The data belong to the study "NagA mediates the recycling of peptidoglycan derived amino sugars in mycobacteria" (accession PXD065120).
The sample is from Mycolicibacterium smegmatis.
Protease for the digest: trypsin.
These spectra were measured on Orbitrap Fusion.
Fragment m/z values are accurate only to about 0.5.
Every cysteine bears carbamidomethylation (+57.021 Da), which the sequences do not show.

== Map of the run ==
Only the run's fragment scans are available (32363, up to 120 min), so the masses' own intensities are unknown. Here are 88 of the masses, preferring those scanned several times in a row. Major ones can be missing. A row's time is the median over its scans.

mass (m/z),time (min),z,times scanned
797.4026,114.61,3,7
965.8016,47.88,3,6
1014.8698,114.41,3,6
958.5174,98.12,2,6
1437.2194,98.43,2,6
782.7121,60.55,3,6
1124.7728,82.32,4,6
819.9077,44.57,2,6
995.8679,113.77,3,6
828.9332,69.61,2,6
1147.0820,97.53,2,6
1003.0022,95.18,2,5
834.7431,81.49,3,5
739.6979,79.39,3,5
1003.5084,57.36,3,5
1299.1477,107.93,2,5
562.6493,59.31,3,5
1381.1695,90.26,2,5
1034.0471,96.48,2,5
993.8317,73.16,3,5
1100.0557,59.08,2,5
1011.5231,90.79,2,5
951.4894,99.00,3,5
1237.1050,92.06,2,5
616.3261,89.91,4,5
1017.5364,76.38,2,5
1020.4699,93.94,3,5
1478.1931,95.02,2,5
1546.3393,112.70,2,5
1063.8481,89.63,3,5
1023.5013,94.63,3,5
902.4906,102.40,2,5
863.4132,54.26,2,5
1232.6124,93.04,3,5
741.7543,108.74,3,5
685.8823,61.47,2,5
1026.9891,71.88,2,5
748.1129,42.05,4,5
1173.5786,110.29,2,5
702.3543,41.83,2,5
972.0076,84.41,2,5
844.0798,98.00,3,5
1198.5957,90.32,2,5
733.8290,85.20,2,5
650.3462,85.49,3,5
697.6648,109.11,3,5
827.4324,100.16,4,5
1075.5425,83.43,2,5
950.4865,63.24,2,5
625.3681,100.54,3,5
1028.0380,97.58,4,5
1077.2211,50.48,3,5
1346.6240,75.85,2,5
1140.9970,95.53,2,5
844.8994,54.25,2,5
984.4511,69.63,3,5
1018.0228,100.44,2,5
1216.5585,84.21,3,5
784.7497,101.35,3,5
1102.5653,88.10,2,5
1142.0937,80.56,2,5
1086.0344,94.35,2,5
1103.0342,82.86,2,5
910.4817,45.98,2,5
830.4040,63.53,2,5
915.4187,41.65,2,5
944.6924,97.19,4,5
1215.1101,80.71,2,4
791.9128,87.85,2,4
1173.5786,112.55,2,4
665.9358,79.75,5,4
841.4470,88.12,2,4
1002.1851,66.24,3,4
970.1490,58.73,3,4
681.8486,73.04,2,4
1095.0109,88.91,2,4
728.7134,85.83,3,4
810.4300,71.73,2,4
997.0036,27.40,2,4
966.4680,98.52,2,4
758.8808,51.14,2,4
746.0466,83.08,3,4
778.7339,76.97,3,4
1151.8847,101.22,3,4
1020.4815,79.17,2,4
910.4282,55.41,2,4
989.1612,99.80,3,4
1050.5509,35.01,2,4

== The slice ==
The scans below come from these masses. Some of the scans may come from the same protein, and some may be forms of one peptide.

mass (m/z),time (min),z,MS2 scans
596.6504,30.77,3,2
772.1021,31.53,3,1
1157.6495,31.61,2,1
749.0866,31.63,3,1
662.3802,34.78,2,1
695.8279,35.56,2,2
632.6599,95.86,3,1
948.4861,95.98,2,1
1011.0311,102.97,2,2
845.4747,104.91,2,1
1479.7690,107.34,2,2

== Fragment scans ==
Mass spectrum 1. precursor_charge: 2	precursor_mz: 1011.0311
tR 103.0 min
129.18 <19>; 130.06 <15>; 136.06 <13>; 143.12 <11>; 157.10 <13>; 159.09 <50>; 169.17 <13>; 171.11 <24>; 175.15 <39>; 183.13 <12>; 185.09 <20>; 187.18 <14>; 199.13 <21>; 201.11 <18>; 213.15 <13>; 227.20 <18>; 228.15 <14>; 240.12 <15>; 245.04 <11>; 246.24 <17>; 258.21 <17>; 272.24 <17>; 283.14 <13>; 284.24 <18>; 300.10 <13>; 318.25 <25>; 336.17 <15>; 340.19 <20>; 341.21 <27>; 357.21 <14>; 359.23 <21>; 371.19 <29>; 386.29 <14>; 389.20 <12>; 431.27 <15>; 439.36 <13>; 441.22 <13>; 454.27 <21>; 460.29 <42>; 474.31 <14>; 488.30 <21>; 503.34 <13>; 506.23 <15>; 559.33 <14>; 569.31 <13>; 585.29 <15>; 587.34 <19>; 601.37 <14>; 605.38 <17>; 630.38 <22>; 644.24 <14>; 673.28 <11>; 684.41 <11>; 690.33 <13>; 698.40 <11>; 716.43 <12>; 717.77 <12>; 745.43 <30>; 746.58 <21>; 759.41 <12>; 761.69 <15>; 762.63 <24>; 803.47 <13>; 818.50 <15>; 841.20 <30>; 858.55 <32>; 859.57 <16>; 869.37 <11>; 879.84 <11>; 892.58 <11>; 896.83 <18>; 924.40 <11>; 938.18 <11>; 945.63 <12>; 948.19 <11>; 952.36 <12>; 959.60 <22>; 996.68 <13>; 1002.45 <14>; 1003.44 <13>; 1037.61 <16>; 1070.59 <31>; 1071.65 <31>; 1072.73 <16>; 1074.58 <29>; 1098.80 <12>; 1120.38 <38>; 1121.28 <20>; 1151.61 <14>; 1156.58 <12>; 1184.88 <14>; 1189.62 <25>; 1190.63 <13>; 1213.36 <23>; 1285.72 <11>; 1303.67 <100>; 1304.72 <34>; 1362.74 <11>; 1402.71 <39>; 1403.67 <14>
Assigned peaks:
175.15: y1+
246.24: y2+
359.23: y3+
460.29: y4+
559.33: y5+
630.38: y6+
745.43: y7+
858.55: y8+
959.60: y9+
1074.58: y10+
1189.62: y11+
1303.67: y12+
1402.71: y13+
171.11: b2+
284.24: b3+
371.19: b4+
157.10: y1-H2O+
341.21: y3-H2O+
454.27: b5-H2O+
601.37: b6-H2O+
143.12: a2+
690.33: a7+
859.57: y8+ 13C
1190.63: y11+ 13C
1304.72: y12+ 13C
1403.67: y13+ 13C
Best hit: IGISTFVNDDTIDAVTLAR
Match confidence: 99%

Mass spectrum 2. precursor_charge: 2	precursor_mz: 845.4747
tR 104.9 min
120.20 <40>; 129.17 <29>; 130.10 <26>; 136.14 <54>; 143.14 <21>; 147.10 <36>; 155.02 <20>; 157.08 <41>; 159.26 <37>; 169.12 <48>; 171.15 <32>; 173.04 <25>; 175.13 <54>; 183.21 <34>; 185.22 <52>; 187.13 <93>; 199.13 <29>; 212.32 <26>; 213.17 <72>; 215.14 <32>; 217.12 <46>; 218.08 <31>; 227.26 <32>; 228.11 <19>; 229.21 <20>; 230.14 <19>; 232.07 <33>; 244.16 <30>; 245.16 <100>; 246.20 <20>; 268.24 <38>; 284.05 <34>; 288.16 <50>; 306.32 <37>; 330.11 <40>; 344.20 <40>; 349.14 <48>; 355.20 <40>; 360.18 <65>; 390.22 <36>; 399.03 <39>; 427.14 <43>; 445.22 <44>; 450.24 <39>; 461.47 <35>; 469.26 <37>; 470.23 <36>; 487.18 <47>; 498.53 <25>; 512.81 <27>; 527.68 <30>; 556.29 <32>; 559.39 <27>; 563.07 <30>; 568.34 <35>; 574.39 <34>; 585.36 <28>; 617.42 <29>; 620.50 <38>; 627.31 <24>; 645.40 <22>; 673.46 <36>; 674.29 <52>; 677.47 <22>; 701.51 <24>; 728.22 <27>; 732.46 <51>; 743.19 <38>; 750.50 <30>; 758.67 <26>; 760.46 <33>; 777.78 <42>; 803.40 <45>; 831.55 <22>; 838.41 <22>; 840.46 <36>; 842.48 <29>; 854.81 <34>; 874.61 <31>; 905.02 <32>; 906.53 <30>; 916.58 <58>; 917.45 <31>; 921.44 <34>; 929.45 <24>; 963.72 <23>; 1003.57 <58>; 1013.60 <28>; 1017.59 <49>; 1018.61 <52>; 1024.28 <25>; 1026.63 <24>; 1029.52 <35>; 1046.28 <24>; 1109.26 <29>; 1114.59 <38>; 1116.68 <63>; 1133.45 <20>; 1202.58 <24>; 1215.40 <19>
Assigned peaks:
147.10: y1+
349.14: y3+
732.46: y8+
803.40: y9+
916.58: y10+
1017.59: y11+
1116.68: y12+
215.14: b2+
330.11: b3+
427.14: b4+
574.39: b5+
673.46: b6+
1029.52: b10+
129.17: y1-H2O+
556.29: b5-H2O+
187.13: a2+
645.40: a6+
120.20: immonium F
917.45: y10+ 13C
Best hit: TLDPFVTLAAAAAVTTK
Match confidence: 99%

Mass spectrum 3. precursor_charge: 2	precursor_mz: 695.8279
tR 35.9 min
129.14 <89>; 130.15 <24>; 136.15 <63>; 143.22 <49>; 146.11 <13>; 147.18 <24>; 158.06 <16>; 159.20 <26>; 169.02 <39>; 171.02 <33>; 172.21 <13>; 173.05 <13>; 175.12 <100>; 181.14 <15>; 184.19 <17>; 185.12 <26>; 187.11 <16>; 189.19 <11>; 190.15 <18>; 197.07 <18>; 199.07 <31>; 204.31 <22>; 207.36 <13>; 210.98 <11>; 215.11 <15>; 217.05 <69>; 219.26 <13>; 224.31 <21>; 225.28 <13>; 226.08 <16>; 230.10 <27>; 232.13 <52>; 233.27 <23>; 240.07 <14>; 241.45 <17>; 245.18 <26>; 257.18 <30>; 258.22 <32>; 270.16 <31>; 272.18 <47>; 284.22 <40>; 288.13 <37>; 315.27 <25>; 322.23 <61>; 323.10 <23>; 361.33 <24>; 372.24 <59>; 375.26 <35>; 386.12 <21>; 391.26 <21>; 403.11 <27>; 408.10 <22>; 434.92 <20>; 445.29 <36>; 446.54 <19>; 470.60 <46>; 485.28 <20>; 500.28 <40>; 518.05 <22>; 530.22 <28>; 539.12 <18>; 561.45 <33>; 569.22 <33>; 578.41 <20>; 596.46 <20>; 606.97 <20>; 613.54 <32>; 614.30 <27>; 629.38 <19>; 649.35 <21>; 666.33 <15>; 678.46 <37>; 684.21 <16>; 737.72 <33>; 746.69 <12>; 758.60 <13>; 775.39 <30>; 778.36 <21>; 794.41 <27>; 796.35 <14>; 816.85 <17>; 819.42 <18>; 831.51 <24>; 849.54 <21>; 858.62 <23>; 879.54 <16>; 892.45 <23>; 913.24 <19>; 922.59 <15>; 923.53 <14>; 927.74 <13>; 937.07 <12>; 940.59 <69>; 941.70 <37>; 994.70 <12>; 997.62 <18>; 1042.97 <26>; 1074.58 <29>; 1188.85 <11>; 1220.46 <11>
Assigned peaks:
147.18: y1+
372.24: y3+
485.28: y4+
940.59: y9+
470.60: y9++
217.05: b2+
288.13: b3+
129.14: y1-H2O+
257.18: y2-H2O+
199.07: b2-H2O+
270.16: b3-H2O+
530.22: b5-H2O+
189.19: a2+
136.15: immonium Y
941.70: y9+ 13C
Best hit: ESAYPGGDELPQK
Match confidence: 99%

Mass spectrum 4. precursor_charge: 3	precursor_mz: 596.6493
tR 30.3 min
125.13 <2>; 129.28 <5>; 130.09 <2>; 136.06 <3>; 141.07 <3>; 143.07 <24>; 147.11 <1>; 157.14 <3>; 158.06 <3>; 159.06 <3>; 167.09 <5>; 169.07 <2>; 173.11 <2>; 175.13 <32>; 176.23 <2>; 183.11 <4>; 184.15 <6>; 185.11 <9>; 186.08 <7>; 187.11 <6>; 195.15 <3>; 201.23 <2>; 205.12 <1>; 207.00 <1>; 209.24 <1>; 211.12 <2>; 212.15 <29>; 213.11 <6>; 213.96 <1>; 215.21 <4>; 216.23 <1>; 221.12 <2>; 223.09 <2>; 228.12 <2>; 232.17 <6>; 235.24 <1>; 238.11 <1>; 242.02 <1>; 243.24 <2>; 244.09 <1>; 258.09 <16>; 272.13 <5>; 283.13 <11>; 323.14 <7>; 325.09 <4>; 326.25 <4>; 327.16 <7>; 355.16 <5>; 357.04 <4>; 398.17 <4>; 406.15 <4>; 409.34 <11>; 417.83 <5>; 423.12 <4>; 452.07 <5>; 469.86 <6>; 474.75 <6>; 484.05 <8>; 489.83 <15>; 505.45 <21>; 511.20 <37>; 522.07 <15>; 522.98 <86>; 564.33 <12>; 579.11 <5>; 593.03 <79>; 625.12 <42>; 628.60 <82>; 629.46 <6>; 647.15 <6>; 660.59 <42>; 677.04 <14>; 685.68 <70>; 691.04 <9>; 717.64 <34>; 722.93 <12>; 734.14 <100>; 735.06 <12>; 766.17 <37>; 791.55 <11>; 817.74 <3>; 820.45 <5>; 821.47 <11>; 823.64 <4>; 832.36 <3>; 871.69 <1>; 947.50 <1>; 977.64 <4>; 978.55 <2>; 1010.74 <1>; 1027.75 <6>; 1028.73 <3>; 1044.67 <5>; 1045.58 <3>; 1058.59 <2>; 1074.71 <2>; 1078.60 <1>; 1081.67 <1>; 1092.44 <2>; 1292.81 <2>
Assigned peaks:
175.13: y1+
409.34: y3+
283.13: y4++
417.83: y7++
1044.67: y9+
522.98: y9++
625.12: y11++
660.59: y12++
717.64: y13++
766.17: y14++
511.20: y14+++
823.64: y15++
143.07: b2+
258.09: b3+
355.16: b4+
158.06: y1-NH3+
1045.58: y9+ 13C
Best hit: AADPNAGM[Oxidation]PLAVVRPHR
Match confidence: 99%

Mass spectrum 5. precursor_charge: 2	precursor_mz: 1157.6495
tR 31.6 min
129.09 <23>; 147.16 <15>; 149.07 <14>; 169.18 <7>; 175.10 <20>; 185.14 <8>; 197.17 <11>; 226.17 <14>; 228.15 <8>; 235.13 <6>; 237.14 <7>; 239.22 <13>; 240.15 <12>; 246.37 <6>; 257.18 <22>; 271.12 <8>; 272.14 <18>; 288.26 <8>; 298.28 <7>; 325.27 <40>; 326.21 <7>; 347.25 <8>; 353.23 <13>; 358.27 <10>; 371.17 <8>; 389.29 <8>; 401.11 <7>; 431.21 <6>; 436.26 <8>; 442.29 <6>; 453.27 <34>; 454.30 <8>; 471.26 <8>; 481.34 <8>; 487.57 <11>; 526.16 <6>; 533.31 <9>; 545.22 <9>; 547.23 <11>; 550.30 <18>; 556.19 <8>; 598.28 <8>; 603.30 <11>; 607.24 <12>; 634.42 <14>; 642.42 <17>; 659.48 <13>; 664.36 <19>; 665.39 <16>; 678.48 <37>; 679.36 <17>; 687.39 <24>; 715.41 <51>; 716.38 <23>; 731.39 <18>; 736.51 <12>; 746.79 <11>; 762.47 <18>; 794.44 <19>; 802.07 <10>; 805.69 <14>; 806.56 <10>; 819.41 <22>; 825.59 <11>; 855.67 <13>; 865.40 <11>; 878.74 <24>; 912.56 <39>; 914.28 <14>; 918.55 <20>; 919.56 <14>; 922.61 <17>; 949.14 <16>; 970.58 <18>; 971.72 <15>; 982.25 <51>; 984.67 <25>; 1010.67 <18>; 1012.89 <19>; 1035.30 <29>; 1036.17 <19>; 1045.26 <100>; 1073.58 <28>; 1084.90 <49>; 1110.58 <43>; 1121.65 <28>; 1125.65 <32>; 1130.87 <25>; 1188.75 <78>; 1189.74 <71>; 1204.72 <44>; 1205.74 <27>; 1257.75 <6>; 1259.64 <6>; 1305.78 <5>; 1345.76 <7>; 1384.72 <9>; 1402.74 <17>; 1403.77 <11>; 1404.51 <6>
Assigned peaks:
147.16: y1+
246.37: y2+
347.25: y3+
547.23: y5+
634.42: y6+
762.47: y8+
819.41: y9+
1305.78: y13+
1402.74: y14+
1045.26: y20++
226.17: b2+
550.30: b5+
678.48: b6+
912.56: b8+
1084.90: b21++
129.09: y1-H2O+
228.15: y2-H2O+
401.11: y4-NH3+
687.39: y7-H2O+
1384.72: y14-H2O+
533.31: b5-NH3+
679.36: b6+ 13C
1403.77: y14+ 13C
Best hit: PKPVQKPHPPIYIGGASEATVK
Match confidence: 99%

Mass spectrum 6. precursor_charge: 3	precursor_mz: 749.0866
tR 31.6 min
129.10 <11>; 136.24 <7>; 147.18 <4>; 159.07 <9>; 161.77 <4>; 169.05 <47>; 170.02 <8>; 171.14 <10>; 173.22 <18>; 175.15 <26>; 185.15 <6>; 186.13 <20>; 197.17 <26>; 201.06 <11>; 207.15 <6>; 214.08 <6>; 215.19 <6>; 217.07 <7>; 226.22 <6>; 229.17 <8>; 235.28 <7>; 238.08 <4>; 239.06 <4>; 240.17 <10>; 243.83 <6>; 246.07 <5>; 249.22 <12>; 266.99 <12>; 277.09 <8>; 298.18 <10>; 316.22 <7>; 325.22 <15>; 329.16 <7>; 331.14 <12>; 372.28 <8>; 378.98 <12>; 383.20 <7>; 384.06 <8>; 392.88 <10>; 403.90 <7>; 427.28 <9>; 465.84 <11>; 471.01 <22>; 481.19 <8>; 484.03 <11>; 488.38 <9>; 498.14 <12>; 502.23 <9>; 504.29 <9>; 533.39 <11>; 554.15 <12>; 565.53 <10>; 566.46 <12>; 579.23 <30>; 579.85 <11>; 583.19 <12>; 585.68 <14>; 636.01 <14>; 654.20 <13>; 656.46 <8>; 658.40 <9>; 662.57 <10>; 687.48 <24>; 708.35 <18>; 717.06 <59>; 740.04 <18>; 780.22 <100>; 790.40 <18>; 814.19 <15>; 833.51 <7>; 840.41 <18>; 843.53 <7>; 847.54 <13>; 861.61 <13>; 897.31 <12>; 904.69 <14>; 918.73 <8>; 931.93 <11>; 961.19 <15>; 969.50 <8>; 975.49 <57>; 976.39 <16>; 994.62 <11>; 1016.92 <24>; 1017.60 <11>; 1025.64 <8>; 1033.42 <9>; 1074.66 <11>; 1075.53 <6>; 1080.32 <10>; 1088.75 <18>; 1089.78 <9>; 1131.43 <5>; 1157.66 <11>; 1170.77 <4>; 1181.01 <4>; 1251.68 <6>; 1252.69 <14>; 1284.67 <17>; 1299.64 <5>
Assigned peaks:
175.15: y1+
790.40: y7+
861.61: y8+
918.73: y9+
975.49: y10+
488.38: y10++
1088.75: y11+
1251.68: y12+
780.22: y15++
897.31: y17++
961.19: y18++
1074.66: y20++
717.06: y20+++
197.17: b2+
325.22: b3+
687.48: b6+
392.88: b7++
994.62: b9+
498.14: b9++
1157.66: b10+
579.23: b10++
636.01: b11++
843.53: y8-H2O+
533.39: b5-NH3+
169.05: a2+
136.24: immonium Y
976.39: y10+ 13C
1089.78: y11+ 13C
Best hit: PVQKPHPPIYIGGASEATVKR
Match confidence: 99%

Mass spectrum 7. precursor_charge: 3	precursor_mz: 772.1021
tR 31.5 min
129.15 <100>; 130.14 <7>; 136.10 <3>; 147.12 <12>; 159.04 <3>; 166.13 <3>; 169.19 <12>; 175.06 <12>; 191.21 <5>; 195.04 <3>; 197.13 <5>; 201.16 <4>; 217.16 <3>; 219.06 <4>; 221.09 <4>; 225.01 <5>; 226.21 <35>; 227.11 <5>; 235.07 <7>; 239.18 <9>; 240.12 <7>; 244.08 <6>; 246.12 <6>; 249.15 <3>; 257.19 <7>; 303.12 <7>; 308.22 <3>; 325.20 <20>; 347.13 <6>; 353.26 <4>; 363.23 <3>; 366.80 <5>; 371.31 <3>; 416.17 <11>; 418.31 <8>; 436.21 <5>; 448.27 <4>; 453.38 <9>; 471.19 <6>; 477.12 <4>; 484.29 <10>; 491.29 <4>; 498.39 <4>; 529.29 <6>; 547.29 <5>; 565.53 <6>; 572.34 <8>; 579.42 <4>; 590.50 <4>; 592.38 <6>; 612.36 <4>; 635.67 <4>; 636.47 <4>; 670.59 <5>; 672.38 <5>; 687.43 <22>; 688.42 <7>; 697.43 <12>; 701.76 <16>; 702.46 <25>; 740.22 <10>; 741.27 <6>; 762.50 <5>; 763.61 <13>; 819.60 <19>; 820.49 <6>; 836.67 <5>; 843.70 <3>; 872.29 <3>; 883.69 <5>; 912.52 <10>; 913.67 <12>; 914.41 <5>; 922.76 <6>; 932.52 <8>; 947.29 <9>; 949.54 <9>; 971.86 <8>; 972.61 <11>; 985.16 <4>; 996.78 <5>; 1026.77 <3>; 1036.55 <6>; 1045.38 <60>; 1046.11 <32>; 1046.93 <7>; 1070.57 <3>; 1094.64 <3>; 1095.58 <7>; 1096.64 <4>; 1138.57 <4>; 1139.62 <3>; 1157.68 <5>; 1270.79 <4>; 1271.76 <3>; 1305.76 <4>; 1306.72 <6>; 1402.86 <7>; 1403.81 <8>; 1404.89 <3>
Same neutral mass as scan 5, at another charge and at about the same time. The peaks in common include scan 5's b8+, y1+, y2+, y5+, y8+, y13+, y14+ and y20++.
Assigned peaks:
147.12: y1+
246.12: y2+
418.31: y4+
547.29: y5+
762.50: y8+
932.52: y10+
1095.58: y11+
1305.76: y13+
1402.86: y14+
701.76: y14++
947.29: y18++
996.78: y19++
1045.38: y20++
697.43: y20+++
226.21: b2+
912.52: b8+
129.15: y1-H2O+
529.29: y5-H2O+
687.43: y7-H2O+
740.22: b13-NH3++ or y21+++
136.10: immonium Y
1096.64: y11+ 13C
1403.81: y14+ 13C
Best hit: PKPVQKPHPPIYIGGASEATVK
Match confidence: 99%

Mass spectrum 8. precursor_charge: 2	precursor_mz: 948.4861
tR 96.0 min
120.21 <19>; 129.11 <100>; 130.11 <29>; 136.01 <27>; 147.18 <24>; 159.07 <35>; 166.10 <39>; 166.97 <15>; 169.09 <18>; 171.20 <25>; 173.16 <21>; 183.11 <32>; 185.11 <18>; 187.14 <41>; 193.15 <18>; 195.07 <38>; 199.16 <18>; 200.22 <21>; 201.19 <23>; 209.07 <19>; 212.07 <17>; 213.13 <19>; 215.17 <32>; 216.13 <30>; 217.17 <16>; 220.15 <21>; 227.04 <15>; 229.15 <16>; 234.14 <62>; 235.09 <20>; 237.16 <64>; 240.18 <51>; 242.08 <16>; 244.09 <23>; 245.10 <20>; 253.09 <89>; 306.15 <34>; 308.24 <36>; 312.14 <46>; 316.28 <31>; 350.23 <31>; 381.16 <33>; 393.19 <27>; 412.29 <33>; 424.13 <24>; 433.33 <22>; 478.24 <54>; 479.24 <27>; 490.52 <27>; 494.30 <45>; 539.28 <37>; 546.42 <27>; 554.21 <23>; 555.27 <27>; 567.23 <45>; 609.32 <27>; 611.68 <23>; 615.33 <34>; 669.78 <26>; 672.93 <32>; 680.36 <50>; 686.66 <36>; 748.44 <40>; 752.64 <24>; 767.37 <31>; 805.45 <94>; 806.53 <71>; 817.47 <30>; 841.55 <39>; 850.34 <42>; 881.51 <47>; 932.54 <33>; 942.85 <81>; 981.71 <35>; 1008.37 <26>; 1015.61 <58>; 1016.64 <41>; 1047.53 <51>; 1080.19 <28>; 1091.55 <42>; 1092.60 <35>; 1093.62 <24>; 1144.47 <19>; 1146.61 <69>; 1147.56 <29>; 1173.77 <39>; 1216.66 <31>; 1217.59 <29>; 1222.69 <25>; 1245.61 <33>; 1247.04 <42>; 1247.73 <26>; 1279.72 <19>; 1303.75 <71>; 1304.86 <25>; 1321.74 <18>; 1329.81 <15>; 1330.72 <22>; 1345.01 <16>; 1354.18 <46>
Assigned peaks:
147.18: y1+
234.14: y2+
494.30: y4+
609.32: y5+
805.45: y7+
1015.61: y9+
1216.66: y11+
1329.81: y12+
253.09: b2+
381.16: b4+
567.23: b5+
680.36: b6+
767.37: b7+
881.51: b8+
1091.55: b10+
546.42: b10++
129.11: y1-H2O+
306.15: b3-H2O+
539.28: a5+
120.21: immonium F
159.07: immonium W
1016.64: y9+ 13C
1092.60: b10+ 13C
1217.59: y11+ 13C
Best hit: HDAGWISNPLPVDFLSK
Match confidence: 99%

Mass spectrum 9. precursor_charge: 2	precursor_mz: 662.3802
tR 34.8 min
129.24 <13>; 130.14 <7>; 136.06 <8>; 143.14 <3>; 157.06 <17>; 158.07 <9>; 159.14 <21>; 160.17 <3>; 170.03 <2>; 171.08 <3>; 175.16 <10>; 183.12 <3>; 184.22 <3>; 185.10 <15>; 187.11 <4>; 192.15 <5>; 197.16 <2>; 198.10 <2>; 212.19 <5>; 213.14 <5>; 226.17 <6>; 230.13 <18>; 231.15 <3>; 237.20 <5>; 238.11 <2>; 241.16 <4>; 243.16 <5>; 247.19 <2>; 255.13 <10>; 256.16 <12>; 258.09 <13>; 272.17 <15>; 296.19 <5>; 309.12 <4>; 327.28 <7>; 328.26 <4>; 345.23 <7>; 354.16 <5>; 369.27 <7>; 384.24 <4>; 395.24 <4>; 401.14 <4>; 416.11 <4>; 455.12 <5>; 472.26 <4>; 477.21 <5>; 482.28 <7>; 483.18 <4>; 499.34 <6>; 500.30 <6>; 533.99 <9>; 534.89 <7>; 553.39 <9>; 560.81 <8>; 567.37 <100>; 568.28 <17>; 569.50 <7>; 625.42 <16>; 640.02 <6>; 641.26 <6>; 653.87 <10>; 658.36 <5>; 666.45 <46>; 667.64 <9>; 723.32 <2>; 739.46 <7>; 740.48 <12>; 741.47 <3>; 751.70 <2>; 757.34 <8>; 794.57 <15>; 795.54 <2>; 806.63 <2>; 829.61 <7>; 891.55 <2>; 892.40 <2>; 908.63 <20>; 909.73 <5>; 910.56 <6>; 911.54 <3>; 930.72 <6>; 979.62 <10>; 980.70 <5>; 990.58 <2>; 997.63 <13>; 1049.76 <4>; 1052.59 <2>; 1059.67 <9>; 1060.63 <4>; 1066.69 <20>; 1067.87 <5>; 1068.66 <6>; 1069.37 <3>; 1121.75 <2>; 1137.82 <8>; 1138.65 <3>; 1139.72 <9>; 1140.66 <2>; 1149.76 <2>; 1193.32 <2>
Assigned peaks:
175.16: y1+
272.17: y2+
567.37: y5+
666.45: y6+
794.57: y7+
908.63: y8+
979.62: y9+
1066.69: y10+
533.99: y10++
258.09: b2+
345.23: b3+
658.36: b6+
757.34: b7+
1052.59: b10+
1149.76: b11+
157.06: y1-H2O+
255.13: y2-NH3+
891.55: y8-NH3+
739.46: b7-H2O+
740.48: b7-NH3+
230.13: a2+
568.28: y5+ 13C
667.64: y6+ 13C
741.47: b7-NH3+ 13C
795.54: y7+ 13C
909.73: y8+ 13C
980.70: y9+ 13C
1067.87: y10+ 13C
Best hit: WASANKVPVVPR
Match confidence: 99%

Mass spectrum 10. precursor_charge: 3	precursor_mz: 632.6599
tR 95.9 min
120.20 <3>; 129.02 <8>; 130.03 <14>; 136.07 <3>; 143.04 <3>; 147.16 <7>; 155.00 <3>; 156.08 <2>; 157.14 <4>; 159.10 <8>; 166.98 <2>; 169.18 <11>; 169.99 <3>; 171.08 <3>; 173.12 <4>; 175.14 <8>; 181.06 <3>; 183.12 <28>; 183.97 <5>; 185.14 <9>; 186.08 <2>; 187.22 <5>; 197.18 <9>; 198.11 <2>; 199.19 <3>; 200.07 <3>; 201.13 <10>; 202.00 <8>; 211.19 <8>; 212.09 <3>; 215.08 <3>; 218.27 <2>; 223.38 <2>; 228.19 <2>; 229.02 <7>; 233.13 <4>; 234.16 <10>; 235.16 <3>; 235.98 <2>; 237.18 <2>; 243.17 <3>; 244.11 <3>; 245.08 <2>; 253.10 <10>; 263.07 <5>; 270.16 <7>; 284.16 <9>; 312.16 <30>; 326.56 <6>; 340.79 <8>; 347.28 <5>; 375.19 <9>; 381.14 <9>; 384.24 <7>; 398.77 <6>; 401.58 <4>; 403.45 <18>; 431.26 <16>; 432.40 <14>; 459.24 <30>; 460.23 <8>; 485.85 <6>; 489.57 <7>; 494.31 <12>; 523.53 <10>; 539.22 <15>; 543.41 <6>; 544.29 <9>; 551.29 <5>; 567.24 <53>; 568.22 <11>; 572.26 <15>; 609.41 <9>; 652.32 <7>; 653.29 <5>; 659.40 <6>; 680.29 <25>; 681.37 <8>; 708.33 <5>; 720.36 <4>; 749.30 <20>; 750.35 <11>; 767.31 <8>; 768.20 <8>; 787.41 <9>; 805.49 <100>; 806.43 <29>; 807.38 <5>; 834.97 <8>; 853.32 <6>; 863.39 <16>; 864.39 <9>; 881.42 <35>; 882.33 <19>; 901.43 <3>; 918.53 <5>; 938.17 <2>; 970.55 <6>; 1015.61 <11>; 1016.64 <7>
The same neutral mass as scan 8, in a different charge state and at about the same time. The peaks in common include scan 8's b7+, b8+, y1+, y2+, y4+, y5+, y7+ and y9+.
Assigned peaks:
147.16: y1+
234.16: y2+
347.28: y3+
494.31: y4+
609.41: y5+
708.33: y6+
805.49: y7+
403.45: y7++
918.53: y8+
1015.61: y9+
253.10: b2+
381.14: b4+
567.24: b5+
284.16: b5++
680.29: b6+
767.31: b7+
881.42: b8+
749.30: b7-H2O+
863.39: b8-H2O+
539.22: a5+
787.41: y7-H2O+ or y14++
159.10: immonium W
568.22: b5+ 13C
681.37: b6+ 13C
750.35: b7-H2O+ 13C
806.43: y7+ 13C
864.39: b8-H2O+ 13C
882.33: b8+ 13C
1016.64: y9+ 13C
Best hit: HDAGWISNPLPVDFLSK
Match confidence: 99%

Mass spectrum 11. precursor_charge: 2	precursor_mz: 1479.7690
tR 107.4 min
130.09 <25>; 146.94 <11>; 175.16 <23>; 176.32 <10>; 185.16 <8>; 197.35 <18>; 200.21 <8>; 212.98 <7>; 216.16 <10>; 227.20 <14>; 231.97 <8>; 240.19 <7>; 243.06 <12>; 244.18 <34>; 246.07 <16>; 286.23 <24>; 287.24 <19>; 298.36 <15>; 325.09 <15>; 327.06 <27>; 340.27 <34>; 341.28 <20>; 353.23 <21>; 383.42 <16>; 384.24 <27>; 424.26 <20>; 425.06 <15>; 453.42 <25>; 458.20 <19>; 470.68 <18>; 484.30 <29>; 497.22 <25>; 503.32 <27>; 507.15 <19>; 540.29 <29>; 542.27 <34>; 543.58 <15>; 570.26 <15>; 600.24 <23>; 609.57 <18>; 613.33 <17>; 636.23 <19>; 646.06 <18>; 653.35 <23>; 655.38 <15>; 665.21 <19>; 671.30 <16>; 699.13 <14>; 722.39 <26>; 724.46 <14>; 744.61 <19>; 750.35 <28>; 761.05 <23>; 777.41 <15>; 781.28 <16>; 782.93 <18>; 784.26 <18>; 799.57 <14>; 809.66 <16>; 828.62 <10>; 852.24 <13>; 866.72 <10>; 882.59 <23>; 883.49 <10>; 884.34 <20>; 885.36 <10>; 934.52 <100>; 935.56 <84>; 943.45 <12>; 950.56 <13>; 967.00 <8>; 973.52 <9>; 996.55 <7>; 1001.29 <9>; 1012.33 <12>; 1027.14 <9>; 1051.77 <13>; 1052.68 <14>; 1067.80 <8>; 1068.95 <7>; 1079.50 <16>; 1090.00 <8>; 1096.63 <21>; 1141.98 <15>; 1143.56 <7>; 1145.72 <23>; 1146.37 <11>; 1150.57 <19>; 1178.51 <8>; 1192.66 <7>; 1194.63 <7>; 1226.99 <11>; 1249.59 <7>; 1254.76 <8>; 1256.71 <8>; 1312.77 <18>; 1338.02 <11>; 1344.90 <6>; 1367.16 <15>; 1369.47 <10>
Assigned peaks:
175.16: y1+
722.39: y6+
934.52: y8+
1150.57: y10+
1249.59: y11+
216.16: b2+
542.27: b6+
671.30: b7+
784.26: b8+
340.27: b4-H2O+
653.35: b7-H2O+
1096.63: b11-NH3+
Best hit: TNAALAELVTELPEGTVVTDPDILASYR
Match confidence: 99%

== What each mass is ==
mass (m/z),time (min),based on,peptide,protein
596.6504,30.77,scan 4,AADPNAGM[Oxidation]PLAVVRPHR,Glycolate oxidase FAD-linked subunit (I7FRG0)
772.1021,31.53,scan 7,PKPVQKPHPPIYIGGASEATVK,"N5,N10-methylenetetrahydromethanopterin reductase-related protein (A0QTX2)"
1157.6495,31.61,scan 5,PKPVQKPHPPIYIGGASEATVK,"N5,N10-methylenetetrahydromethanopterin reductase-related protein (A0QTX2)"
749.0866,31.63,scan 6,PVQKPHPPIYIGGASEATVKR,"N5,N10-methylenetetrahydromethanopterin reductase-related protein (A0QTX2)"
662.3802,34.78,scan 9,WASANKVPVVPR,Glycolate oxidase FAD-linked subunit (I7FRG0)
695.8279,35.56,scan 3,ESAYPGGDELPQK,"N5,N10-methylenetetrahydromethanopterin reductase-related protein (A0QTX2)"
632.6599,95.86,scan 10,HDAGWISNPLPVDFLSK,"N5,N10-methylenetetrahydromethanopterin reductase-related protein (A0QTX2)"
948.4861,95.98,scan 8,HDAGWISNPLPVDFLSK,"N5,N10-methylenetetrahydromethanopterin reductase-related protein (A0QTX2)"
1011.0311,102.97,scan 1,IGISTFVNDDTIDAVTLAR,"N5,N10-methylenetetrahydromethanopterin reductase-related protein (A0QTX2)"
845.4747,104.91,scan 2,TLDPFVTLAAAAAVTTK,"N5,N10-methylenetetrahydromethanopterin reductase-related protein (A0QTX2)"
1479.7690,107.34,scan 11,TNAALAELVTELPEGTVVTDPDILASYR,Glycolate oxidase FAD-linked subunit (I7FRG0)

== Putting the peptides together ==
- Scans 1, 2, 3, 5, 6, 7, 8 and 10: 6 peptides of N5,N10-methylenetetrahydromethanopterin reductase-related protein (MSMEG_1996, A0QTX2). These scans cover residues 14-32, 55-67, 71-87, 179-201 and 205-221 of its 287 residues.
- Scans 4, 9 and 11: 3 peptides of Glycolate oxidase FAD-linked subunit (MSMEI_4909, I7FRG0). These scans cover residues 2-29, 33-49 and 59-70 of its 455 residues.